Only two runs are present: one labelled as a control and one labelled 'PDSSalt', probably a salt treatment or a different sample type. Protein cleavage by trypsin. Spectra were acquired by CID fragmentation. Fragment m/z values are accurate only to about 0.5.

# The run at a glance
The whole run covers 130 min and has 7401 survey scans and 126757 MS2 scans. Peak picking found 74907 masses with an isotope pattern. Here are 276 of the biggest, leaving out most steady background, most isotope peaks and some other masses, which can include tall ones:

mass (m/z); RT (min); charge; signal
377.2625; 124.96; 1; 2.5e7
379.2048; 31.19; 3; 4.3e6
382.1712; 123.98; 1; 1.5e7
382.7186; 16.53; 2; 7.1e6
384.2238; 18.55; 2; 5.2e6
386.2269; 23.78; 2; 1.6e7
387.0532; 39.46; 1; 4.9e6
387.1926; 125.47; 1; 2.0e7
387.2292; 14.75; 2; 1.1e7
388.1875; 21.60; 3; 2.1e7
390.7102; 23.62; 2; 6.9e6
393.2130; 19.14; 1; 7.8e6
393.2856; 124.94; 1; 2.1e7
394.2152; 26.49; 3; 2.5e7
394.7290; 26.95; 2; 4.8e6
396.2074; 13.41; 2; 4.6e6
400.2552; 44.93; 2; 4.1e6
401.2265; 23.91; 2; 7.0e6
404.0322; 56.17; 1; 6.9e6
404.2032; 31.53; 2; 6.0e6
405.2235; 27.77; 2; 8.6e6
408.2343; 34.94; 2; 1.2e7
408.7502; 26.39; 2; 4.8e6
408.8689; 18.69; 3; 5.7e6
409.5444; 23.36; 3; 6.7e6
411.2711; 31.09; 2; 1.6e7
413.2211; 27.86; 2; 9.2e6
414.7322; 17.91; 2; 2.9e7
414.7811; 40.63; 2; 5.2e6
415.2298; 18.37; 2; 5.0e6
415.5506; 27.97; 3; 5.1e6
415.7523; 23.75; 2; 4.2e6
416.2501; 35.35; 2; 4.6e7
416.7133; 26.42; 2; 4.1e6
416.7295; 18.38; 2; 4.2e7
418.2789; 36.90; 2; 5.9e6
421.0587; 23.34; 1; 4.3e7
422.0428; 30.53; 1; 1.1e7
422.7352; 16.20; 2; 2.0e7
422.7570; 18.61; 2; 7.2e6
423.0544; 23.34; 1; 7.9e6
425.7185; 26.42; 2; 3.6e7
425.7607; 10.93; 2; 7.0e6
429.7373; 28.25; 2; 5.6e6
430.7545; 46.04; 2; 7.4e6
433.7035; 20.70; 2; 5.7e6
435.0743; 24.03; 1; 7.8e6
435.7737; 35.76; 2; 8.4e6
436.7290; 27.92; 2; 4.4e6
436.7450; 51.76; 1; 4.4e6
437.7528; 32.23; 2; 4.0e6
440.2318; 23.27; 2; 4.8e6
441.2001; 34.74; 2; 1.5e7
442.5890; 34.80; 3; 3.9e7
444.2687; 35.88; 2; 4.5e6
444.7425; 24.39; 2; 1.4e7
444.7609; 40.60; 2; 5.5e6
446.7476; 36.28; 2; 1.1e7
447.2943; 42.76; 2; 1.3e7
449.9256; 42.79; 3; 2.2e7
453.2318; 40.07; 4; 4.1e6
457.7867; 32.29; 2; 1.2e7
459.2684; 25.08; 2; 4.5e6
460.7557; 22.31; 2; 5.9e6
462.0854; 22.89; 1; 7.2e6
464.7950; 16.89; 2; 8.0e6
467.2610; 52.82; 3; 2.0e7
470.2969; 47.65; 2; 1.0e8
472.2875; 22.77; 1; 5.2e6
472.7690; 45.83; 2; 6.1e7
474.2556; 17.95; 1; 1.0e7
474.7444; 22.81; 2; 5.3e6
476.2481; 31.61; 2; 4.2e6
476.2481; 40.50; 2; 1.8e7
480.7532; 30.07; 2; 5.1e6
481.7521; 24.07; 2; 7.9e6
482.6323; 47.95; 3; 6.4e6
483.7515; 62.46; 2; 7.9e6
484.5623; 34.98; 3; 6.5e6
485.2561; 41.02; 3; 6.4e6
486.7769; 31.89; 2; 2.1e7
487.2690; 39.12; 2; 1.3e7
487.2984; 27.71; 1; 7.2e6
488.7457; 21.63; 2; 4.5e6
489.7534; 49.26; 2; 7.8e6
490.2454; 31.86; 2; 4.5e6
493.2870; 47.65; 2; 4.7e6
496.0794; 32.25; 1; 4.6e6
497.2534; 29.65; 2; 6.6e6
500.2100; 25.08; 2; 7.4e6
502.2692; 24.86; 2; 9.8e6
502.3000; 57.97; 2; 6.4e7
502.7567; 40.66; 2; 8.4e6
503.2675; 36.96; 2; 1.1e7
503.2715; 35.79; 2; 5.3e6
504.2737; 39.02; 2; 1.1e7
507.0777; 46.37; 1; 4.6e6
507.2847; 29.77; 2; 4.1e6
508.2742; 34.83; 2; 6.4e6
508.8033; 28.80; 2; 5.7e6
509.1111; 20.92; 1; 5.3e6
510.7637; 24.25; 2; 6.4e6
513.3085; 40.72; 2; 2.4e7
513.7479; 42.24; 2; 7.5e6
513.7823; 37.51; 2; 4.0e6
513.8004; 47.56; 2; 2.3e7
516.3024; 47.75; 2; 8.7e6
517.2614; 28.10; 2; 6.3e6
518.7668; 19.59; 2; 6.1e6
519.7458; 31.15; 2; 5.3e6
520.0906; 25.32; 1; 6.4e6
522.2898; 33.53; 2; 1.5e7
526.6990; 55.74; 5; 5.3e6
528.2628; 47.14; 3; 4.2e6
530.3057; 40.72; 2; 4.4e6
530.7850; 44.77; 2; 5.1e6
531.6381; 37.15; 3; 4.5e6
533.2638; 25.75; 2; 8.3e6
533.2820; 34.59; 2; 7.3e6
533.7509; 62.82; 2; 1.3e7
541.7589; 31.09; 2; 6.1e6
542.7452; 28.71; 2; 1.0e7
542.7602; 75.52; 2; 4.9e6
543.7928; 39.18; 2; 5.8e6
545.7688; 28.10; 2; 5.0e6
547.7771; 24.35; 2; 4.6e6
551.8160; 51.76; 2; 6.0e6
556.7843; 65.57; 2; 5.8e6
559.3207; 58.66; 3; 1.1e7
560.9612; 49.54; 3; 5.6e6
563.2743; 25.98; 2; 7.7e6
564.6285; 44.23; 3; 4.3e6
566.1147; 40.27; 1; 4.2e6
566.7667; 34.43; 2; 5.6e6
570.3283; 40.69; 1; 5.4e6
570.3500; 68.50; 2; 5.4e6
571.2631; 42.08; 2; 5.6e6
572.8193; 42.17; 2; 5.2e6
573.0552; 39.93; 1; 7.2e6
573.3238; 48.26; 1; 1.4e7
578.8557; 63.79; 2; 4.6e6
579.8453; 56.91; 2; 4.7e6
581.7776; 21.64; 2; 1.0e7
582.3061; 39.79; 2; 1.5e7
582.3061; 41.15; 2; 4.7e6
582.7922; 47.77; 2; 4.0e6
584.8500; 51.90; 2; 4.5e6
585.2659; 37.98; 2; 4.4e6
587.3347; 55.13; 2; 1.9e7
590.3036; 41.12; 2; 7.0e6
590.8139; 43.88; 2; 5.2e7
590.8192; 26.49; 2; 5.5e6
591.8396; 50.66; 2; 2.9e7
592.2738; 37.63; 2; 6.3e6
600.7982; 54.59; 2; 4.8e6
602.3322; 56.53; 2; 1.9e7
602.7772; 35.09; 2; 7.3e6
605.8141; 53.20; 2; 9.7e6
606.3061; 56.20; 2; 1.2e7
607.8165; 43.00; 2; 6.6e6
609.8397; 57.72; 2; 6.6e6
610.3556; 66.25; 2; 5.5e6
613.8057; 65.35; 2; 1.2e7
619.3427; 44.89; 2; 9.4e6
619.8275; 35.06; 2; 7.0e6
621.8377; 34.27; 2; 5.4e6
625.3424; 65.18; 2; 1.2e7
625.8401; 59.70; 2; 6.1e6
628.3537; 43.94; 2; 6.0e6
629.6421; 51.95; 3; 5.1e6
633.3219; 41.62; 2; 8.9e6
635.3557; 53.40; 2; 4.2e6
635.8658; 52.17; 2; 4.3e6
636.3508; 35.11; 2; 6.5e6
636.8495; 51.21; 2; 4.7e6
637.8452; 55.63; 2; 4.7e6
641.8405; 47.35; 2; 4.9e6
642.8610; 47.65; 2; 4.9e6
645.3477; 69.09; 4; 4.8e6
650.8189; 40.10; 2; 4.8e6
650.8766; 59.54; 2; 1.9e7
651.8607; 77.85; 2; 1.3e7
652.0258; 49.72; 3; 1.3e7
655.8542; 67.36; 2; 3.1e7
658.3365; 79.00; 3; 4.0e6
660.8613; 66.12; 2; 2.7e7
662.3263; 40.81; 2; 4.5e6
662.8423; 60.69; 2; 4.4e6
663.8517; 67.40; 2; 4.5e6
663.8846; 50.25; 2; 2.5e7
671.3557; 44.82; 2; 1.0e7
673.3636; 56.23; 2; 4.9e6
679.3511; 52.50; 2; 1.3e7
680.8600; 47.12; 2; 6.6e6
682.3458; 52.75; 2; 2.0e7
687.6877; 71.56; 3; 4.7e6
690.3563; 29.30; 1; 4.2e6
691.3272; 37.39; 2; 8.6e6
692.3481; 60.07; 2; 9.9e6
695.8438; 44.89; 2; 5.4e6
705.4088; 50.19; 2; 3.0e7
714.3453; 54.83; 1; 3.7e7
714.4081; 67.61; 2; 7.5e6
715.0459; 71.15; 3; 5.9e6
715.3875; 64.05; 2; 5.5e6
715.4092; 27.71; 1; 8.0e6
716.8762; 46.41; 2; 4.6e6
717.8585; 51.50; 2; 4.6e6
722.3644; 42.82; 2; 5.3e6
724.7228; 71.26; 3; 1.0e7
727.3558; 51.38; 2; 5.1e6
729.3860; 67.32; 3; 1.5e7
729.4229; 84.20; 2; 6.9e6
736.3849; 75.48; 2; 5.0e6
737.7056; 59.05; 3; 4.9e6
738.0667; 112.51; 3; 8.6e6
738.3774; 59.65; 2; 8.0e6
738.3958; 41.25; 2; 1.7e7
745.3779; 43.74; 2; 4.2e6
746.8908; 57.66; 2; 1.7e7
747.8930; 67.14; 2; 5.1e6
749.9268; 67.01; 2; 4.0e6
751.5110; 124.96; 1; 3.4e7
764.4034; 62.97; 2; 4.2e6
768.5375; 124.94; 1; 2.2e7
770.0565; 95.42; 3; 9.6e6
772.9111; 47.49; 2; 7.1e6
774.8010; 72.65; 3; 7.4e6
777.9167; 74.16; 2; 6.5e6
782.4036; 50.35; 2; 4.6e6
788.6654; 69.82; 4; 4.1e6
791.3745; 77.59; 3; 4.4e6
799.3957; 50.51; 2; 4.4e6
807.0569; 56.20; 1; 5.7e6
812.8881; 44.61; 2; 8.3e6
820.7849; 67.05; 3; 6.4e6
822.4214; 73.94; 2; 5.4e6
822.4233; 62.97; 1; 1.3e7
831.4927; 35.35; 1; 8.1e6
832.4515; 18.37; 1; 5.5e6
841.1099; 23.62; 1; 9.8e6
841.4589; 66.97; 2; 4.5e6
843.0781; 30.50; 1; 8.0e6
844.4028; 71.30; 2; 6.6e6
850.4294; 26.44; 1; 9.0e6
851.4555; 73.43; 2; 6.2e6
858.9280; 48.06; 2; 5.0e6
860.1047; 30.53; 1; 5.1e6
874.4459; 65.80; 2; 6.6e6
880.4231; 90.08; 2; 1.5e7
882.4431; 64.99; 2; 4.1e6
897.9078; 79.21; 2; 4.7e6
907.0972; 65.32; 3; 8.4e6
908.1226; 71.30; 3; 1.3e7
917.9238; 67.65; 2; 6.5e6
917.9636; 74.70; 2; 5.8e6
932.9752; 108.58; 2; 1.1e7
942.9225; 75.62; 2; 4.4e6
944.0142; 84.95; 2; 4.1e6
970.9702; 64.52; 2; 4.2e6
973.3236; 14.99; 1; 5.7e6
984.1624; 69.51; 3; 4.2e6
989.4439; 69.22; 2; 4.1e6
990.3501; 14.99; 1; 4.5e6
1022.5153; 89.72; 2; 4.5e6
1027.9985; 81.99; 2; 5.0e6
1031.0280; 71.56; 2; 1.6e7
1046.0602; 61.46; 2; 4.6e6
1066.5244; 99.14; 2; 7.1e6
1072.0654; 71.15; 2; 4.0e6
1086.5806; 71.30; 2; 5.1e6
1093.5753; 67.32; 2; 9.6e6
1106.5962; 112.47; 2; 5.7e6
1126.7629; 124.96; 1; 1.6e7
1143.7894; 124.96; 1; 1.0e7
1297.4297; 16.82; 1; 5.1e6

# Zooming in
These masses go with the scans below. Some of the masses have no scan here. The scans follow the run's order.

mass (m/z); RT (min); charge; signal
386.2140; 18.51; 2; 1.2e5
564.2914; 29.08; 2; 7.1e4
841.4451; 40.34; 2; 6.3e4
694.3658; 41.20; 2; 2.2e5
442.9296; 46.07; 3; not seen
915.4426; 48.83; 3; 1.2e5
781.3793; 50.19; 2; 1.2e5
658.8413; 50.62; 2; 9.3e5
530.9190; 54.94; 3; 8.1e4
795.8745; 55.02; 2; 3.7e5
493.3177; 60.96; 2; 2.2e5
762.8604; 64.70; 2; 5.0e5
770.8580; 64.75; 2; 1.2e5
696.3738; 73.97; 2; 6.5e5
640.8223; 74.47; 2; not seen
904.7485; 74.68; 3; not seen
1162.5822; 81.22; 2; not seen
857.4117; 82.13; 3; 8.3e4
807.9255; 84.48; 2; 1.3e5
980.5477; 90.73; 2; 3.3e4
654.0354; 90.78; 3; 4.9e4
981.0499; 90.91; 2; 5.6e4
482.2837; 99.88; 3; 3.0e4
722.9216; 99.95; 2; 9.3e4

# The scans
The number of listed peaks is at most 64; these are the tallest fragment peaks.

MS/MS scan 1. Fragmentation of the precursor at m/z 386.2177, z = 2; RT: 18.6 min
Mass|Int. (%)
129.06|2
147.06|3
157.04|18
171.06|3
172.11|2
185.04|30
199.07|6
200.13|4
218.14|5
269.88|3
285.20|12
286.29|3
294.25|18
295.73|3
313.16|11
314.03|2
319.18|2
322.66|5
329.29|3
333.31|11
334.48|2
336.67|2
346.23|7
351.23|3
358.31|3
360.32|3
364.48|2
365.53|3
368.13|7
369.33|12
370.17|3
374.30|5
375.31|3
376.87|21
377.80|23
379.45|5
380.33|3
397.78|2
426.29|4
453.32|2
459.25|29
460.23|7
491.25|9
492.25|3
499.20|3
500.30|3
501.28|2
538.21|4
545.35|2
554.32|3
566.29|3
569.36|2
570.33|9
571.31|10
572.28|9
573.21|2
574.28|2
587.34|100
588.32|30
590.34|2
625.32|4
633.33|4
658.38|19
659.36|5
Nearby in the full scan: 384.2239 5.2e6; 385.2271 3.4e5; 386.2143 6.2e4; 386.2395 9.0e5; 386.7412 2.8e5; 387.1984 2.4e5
Interpretation: no reliable match

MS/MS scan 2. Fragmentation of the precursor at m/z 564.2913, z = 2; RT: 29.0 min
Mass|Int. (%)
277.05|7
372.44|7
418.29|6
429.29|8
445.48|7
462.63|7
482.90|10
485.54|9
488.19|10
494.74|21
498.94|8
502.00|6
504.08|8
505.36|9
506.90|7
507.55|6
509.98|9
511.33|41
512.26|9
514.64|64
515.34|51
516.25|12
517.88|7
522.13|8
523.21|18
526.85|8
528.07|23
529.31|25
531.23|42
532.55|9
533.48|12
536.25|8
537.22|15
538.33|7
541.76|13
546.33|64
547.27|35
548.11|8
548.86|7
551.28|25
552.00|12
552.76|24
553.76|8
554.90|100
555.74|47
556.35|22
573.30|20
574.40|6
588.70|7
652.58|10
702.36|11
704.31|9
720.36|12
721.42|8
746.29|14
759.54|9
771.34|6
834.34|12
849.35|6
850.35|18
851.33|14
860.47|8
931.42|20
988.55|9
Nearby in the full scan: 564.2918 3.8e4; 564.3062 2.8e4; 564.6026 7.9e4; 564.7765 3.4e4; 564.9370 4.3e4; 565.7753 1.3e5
Interpretation: VPANEEPIMK, 90%
Fragment matches: y4 488.19 | y6 746.29 | y7 860.47 | y8 931.42 | y9 2+ 514.64 | b5 511.33 | b8 850.35 | b7-NH3 720.36 | p-H2O 2+ 554.90 | b5 iso1 512.26

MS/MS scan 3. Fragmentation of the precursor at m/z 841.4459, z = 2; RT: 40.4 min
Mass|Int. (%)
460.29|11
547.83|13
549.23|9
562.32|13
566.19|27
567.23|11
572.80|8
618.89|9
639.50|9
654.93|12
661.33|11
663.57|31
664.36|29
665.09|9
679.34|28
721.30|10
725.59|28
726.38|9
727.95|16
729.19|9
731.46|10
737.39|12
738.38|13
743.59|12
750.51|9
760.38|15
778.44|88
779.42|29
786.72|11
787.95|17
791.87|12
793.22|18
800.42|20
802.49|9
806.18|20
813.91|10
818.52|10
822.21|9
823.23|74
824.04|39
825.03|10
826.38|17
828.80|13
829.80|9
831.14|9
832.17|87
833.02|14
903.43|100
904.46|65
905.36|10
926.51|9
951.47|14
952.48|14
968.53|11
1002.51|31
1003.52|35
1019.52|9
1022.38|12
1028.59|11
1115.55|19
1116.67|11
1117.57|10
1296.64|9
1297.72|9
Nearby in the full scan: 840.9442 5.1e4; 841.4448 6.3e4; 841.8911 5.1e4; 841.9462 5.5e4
Interpretation: unknown

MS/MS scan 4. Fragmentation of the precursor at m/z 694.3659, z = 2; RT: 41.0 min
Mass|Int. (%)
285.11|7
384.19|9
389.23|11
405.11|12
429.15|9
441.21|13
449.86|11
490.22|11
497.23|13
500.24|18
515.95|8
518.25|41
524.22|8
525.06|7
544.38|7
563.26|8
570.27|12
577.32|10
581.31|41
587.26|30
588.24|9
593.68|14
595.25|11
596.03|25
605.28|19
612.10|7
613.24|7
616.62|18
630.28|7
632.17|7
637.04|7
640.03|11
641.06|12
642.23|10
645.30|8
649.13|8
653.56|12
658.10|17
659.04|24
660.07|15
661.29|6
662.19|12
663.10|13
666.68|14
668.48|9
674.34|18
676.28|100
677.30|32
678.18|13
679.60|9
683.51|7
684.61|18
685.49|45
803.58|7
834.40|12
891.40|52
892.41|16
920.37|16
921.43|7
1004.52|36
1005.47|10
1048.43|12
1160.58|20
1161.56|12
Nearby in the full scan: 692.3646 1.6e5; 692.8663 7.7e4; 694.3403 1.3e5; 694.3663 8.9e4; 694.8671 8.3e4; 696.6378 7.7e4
Interpretation: VQGVIGPC[Carbamidomethyl]TSLEK, 99%
Fragment matches: y3 389.23 | y5 577.32 | y7 834.40 | y8 891.40 | y9 1004.52 | y11 1160.58 | b3 285.11 | b4 384.19 | b5 497.23 | p-H2O 2+ 685.49 | y8 iso1 892.41 | y9 iso1 1005.47 | y11 iso1 1161.56

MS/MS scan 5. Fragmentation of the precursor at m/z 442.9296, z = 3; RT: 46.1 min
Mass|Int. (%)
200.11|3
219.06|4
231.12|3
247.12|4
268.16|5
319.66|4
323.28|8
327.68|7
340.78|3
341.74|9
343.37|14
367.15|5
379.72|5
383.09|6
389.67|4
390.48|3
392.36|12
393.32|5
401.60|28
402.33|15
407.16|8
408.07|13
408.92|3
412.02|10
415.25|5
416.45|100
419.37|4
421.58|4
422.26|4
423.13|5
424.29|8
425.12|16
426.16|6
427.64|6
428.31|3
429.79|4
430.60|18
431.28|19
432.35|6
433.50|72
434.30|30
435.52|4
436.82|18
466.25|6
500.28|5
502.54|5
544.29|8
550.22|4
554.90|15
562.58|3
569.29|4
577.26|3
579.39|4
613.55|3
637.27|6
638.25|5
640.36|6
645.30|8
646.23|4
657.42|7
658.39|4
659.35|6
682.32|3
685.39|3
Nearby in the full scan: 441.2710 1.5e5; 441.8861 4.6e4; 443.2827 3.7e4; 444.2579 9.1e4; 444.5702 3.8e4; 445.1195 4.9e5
Interpretation: IRPSDITINIGK, 90%
Fragment matches: y4 431.28 | y5 544.29 | y6 645.30 | y6 2+ 323.28 | b3 367.15 | b5 569.29 | b6 682.32 | b6 2+ 341.74 | b7 2+ 392.36 | y4 iso1 432.35 | y6 iso1 646.23

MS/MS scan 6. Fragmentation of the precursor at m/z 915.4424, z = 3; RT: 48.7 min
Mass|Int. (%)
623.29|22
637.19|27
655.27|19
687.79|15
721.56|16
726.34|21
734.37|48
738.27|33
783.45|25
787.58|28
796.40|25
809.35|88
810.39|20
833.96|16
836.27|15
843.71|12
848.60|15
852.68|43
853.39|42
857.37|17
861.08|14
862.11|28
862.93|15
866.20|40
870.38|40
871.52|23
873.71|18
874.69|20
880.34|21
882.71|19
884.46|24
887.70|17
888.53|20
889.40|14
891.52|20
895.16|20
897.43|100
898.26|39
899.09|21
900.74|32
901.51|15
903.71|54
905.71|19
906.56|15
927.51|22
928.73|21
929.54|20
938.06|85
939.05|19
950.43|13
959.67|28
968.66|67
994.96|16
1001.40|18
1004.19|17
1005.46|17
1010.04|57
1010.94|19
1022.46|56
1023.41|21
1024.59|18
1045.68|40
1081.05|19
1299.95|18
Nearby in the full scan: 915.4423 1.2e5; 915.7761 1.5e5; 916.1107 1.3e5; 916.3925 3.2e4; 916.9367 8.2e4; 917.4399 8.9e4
Interpretation: ALAAQEAAGSGPPTQGTTINVADSSGNMK, 90%
Fragment matches: y6 623.29 | y7 738.27 | y8 809.35 | y10 1022.46 | y17 2+ 861.08 | y19 2+ 938.06 | y21 2+ 1010.04 | y22 2+ 1045.68 | y23 2+ 1081.05 | b7 655.27 | b8 726.34 | b9 783.45 | b10 870.38 | b11 927.51 | b19 2+ 862.11 | b21 2+ 968.66 | b22 2+ 1004.19 | y10-NH3 1005.46 | b21-H2O 2+ 959.67 | b10-NH3 or b19-H2O 2+ 853.39 | y8 iso1 810.39 | b10 iso1 871.52 | y10 iso1 1023.41

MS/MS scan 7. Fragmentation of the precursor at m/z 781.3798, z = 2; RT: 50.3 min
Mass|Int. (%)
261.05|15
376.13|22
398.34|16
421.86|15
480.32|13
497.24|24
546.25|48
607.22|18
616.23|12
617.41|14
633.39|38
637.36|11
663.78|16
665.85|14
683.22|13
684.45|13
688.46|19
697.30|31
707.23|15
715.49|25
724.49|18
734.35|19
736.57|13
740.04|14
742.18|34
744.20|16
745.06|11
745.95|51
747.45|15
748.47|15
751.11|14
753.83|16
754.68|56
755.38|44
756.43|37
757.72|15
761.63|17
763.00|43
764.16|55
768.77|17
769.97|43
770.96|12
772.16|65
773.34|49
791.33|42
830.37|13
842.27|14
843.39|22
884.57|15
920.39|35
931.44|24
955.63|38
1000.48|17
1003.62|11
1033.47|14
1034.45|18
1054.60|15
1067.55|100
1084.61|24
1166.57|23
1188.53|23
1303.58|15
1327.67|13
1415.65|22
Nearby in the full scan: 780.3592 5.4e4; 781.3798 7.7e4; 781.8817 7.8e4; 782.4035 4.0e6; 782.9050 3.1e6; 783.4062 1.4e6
Interpretation: YADQEAQFTYVVK, 99%
Fragment matches: y6 756.43 | y7 884.57 | y8 955.63 | y9 1084.61 | y11 1327.67 | b5 607.22 | b9 1054.60 | b12 1415.65 | p-H2O 2+ 772.16

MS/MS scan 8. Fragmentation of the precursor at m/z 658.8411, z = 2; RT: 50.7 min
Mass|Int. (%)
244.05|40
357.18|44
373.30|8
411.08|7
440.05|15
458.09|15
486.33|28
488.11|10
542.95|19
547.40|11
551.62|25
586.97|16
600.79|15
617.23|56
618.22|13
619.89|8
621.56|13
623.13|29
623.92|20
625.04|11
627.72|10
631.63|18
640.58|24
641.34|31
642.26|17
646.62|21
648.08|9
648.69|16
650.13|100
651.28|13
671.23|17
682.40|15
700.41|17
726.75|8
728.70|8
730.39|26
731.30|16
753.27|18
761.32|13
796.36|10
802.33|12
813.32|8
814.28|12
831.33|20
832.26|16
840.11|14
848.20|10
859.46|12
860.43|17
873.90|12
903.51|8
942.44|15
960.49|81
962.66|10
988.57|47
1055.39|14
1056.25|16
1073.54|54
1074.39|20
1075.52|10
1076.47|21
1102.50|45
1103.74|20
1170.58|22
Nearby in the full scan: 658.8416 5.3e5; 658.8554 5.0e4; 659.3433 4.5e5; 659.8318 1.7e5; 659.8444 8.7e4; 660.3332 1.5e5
Interpretation: LTNEEIMEIPK, 99%
Fragment matches: y2 244.05 | y3 357.18 | y4 486.33 | y5 617.23 | y6 730.39 | y7 859.46 | y8 988.57 | y9 1102.50 | b4 458.09 | b6 700.41 | b7 831.33 | b8 960.49 | b9 1073.54 | b10 1170.58 | b6-H2O 682.40 | b7-H2O 813.32 | b7-NH3 814.28 | b8-H2O 942.44 | b9-H2O 1055.39 | p-H2O 2+ 650.13 | y5 iso1 618.22 | b9 iso1 1074.39

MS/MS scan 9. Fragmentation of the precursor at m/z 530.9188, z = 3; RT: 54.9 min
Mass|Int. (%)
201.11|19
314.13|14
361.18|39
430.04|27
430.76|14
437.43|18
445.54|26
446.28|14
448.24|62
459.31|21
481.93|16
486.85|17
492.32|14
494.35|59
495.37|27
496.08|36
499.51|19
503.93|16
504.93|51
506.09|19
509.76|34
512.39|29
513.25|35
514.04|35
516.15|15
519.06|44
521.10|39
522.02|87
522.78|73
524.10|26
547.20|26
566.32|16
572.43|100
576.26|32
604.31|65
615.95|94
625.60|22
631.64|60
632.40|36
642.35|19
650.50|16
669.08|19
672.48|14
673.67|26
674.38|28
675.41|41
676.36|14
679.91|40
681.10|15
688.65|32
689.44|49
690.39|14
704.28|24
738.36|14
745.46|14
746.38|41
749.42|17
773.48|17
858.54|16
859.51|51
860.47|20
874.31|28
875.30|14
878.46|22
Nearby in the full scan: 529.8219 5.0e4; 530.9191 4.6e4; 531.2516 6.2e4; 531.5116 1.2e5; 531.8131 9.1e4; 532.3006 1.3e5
Interpretation: TPSDC[Carbamidomethyl]LAELGVSADR, 90%
Fragment matches: y3 361.18 | y4 448.24 | y5 547.20 | y6 604.31 | y9 2+ 459.31 | y10 2+ 516.15 | b6 674.38 | b8 874.31 | b9 2+ 494.35 | b11 2+ 572.43 | b12 2+ 615.95 | y14 2+ or b7 745.46 | b8 iso1 875.30

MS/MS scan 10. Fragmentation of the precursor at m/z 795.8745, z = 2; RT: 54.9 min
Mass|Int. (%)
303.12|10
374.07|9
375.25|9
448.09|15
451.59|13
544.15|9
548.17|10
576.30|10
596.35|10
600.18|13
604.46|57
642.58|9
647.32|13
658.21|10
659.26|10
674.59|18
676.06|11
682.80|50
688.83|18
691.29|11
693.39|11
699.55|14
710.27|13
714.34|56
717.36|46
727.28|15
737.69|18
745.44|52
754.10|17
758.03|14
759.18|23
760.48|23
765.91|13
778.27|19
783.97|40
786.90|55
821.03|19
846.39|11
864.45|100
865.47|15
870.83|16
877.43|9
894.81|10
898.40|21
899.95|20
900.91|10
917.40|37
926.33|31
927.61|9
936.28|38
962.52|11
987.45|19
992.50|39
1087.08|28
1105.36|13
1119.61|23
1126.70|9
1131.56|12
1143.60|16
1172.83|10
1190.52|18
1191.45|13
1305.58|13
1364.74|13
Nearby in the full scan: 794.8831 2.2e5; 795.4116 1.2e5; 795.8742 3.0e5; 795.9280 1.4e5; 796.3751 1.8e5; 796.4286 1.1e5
Interpretation: TPSDC[Carbamidomethyl]LAELGVSADR, 99%
Fragment matches: y4 448.09 | y6 604.46 | y7 717.36 | y8 846.39 | y9 917.40 | y11 1190.52 | y12 1305.58 | b9 987.45 | b11 1143.60 | b7-H2O 727.28 | b7 or y14 2+ 745.44 | p-H2O 2+ 786.90 | y11 iso1 1191.45

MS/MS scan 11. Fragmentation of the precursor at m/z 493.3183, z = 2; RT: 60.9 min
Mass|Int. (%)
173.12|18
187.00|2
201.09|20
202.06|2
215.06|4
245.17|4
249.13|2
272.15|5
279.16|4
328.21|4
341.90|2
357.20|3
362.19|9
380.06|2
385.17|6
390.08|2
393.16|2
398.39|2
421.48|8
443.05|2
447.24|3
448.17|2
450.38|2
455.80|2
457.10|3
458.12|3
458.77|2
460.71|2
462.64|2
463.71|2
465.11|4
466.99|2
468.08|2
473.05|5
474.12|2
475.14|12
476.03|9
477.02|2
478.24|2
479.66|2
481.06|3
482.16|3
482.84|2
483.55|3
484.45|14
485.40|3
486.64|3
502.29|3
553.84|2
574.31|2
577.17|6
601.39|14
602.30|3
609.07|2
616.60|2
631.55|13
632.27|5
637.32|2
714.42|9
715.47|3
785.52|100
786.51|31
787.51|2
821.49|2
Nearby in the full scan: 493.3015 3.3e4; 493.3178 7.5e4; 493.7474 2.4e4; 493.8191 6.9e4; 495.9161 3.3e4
Interpretation: TVAIVELLK, 99%
Fragment matches: y4 502.29 | y5 601.39 | y6 714.42 | y7 785.52 | b2 201.09 | b3 272.15 | b4 385.17 | a2 173.12 | a4 357.20 | p-H2O 2+ 484.45 | y5 iso1 602.30 | y6 iso1 715.47 | y7 iso1 786.51

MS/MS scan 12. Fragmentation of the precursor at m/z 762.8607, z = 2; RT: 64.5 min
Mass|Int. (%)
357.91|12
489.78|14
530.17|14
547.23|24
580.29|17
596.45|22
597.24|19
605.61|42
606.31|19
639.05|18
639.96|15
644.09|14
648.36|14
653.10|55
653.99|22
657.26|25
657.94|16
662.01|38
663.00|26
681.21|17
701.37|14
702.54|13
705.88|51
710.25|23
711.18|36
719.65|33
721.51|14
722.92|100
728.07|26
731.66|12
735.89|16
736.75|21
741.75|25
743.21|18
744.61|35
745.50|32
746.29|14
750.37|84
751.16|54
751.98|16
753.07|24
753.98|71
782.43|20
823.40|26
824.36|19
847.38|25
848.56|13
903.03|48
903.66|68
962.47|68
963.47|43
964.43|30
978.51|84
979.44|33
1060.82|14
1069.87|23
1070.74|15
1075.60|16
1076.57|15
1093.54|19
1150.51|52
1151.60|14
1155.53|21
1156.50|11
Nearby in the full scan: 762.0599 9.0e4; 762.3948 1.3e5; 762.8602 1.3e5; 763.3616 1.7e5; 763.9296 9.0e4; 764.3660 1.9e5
Interpretation: NPYGDPVAMLEYR, 99%
Fragment matches: y4 580.29 | y5 711.18 | y6 782.43 | y8 978.51 | y8 2+ 489.78 | y9 1093.54 | y10 1150.51 | y11 2+ 657.26 | y12 2+ 705.88 | b5 547.23 | b6 644.09 | b7 743.21 | b5-NH3 530.17 | p-H2O 2+ 753.98 | y8 iso1 979.44 | y10 iso1 1151.60

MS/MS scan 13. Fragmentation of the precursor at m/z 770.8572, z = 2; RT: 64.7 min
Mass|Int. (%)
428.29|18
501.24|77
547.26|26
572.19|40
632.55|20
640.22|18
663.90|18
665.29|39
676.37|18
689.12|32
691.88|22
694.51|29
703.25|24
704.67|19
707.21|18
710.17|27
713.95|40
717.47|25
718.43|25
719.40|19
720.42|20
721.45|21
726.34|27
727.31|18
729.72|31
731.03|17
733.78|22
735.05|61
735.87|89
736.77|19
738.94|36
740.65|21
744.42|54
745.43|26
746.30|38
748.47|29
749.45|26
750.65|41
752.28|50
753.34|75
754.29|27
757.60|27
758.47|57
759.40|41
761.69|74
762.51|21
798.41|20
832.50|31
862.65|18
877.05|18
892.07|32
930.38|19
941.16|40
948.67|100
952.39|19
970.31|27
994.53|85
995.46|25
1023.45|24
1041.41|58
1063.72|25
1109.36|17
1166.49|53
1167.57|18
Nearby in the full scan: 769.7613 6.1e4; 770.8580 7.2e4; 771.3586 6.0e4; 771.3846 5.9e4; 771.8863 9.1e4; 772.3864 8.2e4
Compared with scan 12, the neutral mass is about 15.99 Da heavier. The peaks in common include scan 12's b5. Shifted by that mass, divided by the ion's charge: that scan's y6 to 798.41, y8 to 994.53, y9 to 1109.36, y10 to 1166.49, y11 2+ to 665.29.
Interpretation: NPYGDPVAM[Oxidation]LEYR, 99%
Fragment matches: y6 798.41 | y8 994.53 | y9 1109.36 | y10 1166.49 | y11 2+ 665.29 | y12 2+ 713.95 | b5 547.26 | b7-NH3 726.34 | p-H2O 2+ 761.69 | y8 iso1 995.46 | y10 iso1 1167.57

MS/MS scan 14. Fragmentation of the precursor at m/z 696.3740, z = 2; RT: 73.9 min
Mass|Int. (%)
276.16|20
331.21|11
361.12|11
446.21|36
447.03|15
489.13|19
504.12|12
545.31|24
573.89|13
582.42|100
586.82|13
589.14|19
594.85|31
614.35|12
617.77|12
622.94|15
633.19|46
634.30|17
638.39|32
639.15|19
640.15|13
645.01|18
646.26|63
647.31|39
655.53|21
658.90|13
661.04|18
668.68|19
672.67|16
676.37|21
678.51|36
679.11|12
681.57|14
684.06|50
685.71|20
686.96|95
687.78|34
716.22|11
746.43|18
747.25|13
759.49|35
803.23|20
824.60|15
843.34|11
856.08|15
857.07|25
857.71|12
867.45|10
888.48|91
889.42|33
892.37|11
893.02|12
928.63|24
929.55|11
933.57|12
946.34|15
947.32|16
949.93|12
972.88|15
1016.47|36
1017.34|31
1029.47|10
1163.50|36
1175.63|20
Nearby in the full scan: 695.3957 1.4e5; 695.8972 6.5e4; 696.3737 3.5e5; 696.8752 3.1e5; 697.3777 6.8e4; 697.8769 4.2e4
Interpretation: IDFQELTVDLAK, 99%
Fragment matches: y3 331.21 | y4 446.21 | y5 545.31 | y6 646.26 | y7 759.49 | y8 888.48 | y9 1016.47 | y10 1163.50 | y10 2+ 582.42 | b4 504.12 | b5 633.19 | b6 746.43 | b8 946.34 | p-H2O 2+ 686.96 | y4 iso1 447.03 | b5 iso1 634.30 | y8 iso1 889.42

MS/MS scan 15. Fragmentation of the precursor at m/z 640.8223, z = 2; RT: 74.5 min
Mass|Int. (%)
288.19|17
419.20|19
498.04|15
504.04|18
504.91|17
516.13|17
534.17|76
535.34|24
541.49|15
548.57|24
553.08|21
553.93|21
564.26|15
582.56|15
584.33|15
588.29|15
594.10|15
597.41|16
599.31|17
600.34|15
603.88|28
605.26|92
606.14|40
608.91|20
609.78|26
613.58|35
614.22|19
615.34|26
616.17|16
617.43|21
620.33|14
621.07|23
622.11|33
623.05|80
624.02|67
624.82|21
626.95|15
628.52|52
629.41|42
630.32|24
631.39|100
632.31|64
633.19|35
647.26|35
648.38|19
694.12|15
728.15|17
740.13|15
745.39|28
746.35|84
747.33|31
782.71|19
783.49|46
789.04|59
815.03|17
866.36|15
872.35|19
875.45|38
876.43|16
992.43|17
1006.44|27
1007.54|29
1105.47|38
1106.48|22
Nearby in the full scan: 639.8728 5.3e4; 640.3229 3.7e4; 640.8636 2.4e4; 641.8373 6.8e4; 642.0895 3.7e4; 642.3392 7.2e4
Interpretation: SSVMEVIDMIR picked at isotope +1, 99%
Fragment matches: y2 288.19 | y3 419.20 | y5 647.26 | y6 746.35 | y7 875.45 | y8 1006.44 | y9 1105.47 | b9 992.43 | b5-H2O 516.13 | y4 or b5 534.17 | p-H2O 2+ 631.39 | y5 iso1 648.38 | y6 iso1 747.33 | y7 iso1 876.43 | y9 iso1 1106.48

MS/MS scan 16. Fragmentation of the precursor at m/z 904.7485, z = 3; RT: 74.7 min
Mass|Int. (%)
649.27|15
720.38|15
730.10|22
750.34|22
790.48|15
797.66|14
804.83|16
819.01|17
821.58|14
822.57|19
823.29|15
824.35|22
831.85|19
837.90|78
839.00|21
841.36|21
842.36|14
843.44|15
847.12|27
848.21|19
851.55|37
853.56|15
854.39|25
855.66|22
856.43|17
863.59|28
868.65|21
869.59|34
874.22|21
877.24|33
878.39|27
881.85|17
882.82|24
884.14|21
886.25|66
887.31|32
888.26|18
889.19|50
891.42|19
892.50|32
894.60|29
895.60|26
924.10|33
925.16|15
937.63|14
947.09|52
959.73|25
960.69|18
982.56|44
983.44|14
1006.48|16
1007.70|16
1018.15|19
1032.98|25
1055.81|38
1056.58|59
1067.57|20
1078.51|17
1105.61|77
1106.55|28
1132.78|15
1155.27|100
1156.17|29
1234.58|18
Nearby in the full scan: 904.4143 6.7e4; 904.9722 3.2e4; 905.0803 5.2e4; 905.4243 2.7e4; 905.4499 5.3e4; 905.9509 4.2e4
Interpretation: MDGVVVFADDSNVHSMELFDEVQK picked at isotope +1, 90%
Fragment matches: y8 1007.70 | y14 2+ 831.85 | y15 2+ 889.19 | y16 2+ 947.09 | y17 2+ 982.56 | y18 2+ 1055.81 | y19 2+ 1105.61 | y20 2+ 1155.27

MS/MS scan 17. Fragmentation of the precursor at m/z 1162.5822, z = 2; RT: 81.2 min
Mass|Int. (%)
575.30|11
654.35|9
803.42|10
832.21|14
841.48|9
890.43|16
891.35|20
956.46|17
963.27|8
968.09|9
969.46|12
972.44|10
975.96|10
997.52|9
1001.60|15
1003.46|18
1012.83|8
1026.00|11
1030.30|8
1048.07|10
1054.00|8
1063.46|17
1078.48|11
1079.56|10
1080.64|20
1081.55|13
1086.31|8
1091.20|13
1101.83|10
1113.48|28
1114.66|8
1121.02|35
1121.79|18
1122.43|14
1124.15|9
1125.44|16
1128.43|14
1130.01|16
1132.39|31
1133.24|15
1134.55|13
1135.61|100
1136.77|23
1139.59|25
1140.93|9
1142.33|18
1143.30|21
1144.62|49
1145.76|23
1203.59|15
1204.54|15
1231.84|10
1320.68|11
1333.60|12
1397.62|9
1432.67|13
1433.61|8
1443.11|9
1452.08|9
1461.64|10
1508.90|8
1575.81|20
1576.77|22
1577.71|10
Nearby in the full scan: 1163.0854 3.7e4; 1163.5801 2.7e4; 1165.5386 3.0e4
Interpretation: STLTTMINEEAEISEVTEVVK picked at isotope +1, 90%
Fragment matches: y5 575.30 | y7 803.42 | y8 890.43 | y9 1003.46 | y10 1132.39 | y11 1203.59 | y13 1461.64 | y14 1575.81 | b12 1320.68 | y10 iso1 1133.24 | y14 iso1 1576.77

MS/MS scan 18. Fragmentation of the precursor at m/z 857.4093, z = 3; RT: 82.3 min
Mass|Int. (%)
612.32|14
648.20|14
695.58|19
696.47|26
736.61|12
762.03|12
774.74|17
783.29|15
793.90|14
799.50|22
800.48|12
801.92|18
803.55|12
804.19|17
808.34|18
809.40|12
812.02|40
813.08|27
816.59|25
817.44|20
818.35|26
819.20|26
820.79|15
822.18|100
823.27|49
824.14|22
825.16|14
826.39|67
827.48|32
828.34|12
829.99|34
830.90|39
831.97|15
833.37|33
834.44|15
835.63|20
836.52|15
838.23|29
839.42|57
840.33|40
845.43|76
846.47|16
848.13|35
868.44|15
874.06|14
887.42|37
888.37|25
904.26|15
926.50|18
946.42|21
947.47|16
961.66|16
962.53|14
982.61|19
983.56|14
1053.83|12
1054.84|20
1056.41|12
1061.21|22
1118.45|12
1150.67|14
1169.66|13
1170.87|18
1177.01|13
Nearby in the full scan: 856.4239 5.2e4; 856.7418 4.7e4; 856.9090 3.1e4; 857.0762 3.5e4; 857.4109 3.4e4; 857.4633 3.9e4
Interpretation: SFVEALDAIDNGINQYDTEQTPK picked at isotope +2, 80%
Fragment matches: y7 818.35 | y14 2+ 812.02 | y15 2+ 868.44 | y17 2+ 961.66 | b8 833.37 | b9 946.42 | b8 iso1 834.44 | b9 iso1 947.47

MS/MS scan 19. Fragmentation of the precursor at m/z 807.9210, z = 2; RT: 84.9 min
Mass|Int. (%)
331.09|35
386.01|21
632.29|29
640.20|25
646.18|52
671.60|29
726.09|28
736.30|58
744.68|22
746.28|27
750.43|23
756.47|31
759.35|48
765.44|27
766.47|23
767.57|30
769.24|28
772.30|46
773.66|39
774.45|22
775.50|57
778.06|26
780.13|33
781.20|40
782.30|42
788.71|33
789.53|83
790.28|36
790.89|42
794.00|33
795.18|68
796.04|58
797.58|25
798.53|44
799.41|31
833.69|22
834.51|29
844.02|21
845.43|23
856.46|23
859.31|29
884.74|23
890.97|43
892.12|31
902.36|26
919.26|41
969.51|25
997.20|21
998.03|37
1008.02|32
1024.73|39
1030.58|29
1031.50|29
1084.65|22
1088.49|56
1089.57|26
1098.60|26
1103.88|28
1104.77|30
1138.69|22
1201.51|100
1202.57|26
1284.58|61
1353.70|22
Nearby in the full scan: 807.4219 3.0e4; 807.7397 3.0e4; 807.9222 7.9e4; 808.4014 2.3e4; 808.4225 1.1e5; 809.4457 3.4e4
Interpretation: VSNIIDDVLEWSPK, 90%
Fragment matches: y3 331.09 | y5 646.18 | y6 759.35 | y9 1088.49 | y10 1201.51 | b8 856.46 | b9 969.51 | b10 1098.60 | b11 1284.58 | p-H2O 2+ 798.53 | y9 iso1 1089.57 | y10 iso1 1202.57

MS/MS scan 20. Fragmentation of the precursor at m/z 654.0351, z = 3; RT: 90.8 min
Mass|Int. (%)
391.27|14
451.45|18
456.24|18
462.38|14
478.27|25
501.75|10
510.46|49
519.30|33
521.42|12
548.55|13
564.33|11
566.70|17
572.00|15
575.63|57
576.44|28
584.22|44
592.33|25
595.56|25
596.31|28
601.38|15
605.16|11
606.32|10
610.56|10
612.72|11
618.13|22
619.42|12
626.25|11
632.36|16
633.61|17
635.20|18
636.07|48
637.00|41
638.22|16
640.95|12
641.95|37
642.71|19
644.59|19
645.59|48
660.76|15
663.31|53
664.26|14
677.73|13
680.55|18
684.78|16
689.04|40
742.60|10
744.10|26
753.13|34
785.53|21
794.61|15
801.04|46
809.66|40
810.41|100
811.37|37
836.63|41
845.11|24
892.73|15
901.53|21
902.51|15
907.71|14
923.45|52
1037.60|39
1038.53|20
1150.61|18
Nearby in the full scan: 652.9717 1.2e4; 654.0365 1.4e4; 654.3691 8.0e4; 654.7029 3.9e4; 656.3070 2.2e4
Interpretation: ASLALQPIATAIFANSPFK, 99%
Fragment matches: y3 391.27 | y4 478.27 | y5 592.33 | y6 663.31 | y7 810.41 | y8 923.45 | y8 2+ 462.38 | y10 2+ 548.55 | y13 2+ 689.04 | y14 2+ 753.13 | y15 2+ 809.66 | y16 2+ 845.11 | y17 2+ 901.53 | b5 456.24 | b8 794.61 | b11 1037.60 | b11 2+ 519.30 | b12 1150.61 | b16 2+ 785.53 | b18 2+ 907.71 | b11-H2O 2+ 510.46 | y11 2+ or b6 584.22 | y6 iso1 664.26 | y7 iso1 811.37 | b11 iso1 1038.53

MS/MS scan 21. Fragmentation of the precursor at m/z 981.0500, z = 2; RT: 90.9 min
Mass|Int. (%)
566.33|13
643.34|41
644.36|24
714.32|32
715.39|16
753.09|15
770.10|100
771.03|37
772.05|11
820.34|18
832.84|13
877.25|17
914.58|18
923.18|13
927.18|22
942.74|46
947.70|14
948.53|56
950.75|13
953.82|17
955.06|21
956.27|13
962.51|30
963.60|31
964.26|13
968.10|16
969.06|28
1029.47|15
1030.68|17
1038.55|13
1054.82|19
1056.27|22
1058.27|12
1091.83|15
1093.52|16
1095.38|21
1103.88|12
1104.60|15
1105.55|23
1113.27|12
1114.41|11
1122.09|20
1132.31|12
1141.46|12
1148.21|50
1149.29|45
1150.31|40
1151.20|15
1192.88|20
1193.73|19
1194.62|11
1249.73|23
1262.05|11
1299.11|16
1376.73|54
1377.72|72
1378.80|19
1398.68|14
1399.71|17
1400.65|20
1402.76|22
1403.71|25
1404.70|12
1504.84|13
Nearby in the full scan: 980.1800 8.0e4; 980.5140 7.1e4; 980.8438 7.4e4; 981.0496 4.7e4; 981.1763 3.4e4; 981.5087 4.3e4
Interpretation: unknown

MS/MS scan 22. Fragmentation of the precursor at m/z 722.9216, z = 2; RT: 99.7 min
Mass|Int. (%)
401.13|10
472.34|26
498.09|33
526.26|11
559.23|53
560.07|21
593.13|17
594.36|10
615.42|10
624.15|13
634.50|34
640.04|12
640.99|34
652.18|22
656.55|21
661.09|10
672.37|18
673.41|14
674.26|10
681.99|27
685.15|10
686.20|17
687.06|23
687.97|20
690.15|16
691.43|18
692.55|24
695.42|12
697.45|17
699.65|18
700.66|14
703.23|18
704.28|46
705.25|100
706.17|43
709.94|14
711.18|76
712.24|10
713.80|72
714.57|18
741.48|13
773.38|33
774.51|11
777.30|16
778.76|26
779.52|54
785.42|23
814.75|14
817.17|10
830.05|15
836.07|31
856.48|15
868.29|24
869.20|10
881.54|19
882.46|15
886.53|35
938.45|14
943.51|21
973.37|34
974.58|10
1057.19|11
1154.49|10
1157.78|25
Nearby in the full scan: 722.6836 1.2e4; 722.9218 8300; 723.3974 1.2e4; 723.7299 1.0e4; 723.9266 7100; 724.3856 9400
Interpretation: SDVSLSALLSALLR, 99%
Fragment matches: y3 401.13 | y4 472.34 | y5 559.23 | y6 672.37 | y7 785.42 | y8 856.48 | y9 943.51 | b8 773.38 | b9 886.53 | b10 973.37 | b12 1157.78 | p-H2O 2+ 713.80 | y5 iso1 560.07 | b8 iso1 774.51

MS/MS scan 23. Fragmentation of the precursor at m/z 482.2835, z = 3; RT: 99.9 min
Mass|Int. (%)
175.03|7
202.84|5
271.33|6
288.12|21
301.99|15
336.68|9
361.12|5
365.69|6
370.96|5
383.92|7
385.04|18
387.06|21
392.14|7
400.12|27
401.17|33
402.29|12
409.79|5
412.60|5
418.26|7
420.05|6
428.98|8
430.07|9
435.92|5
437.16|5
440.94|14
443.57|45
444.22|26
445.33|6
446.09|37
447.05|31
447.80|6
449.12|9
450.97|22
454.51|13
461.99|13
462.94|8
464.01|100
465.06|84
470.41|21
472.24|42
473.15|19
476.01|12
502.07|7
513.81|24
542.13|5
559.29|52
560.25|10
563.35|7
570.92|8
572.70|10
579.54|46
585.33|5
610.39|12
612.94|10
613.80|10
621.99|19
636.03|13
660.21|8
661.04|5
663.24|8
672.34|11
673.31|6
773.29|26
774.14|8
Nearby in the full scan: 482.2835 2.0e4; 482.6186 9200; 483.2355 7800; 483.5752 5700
Same neutral mass as scan 22, at another charge and at about the same time. Recurring here: scan 22's b8, y3, y4, y5 and y6.
Interpretation: SDVSLSALLSALLR, 99%
Fragment matches: y2 288.12 | y3 401.17 | y4 472.24 | y5 559.29 | y6 672.34 | y6 2+ 336.68 | y8 2+ 428.98 | y12 2+ 621.99 | b3 301.99 | b5 502.07 | b7 660.21 | b8 773.29 | b8 2+ 387.06 | b9 2+ 443.57 | b12 2+ 579.54 | b13 2+ 636.03 | y12-H2O 2+ 612.94 | b11-H2O 2+ 513.81 | a4 361.12 | y3 iso1 402.29 | y5 iso1 560.25 | y6 iso1 673.31 | b8 iso1 774.14

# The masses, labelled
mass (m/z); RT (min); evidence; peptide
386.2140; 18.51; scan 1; unlabelled
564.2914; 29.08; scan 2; VPANEEPIMK
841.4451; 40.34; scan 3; unlabelled
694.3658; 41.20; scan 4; VQGVIGPC[Carbamidomethyl]TSLEK
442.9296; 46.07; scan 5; IRPSDITINIGK
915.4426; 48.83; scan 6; ALAAQEAAGSGPPTQGTTINVADSSGNMK
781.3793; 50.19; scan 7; YADQEAQFTYVVK
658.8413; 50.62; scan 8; LTNEEIMEIPK
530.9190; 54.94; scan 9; TPSDC[Carbamidomethyl]LAELGVSADR
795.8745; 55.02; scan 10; TPSDC[Carbamidomethyl]LAELGVSADR
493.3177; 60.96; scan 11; TVAIVELLK
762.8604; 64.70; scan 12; NPYGDPVAMLEYR
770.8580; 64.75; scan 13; NPYGDPVAM[Oxidation]LEYR
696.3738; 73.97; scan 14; IDFQELTVDLAK
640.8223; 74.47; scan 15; SSVMEVIDMIR picked at isotope +1
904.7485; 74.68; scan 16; MDGVVVFADDSNVHSMELFDEVQK picked at isotope +1
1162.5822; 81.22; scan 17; STLTTMINEEAEISEVTEVVK picked at isotope +1
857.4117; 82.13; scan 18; SFVEALDAIDNGINQYDTEQTPK picked at isotope +2 (uncertain)
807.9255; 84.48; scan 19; VSNIIDDVLEWSPK
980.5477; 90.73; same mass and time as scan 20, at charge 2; ASLALQPIATAIFANSPFK
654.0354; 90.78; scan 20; ASLALQPIATAIFANSPFK
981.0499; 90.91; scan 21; unlabelled
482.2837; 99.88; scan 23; SDVSLSALLSALLR
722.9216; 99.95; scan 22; SDVSLSALLSALLR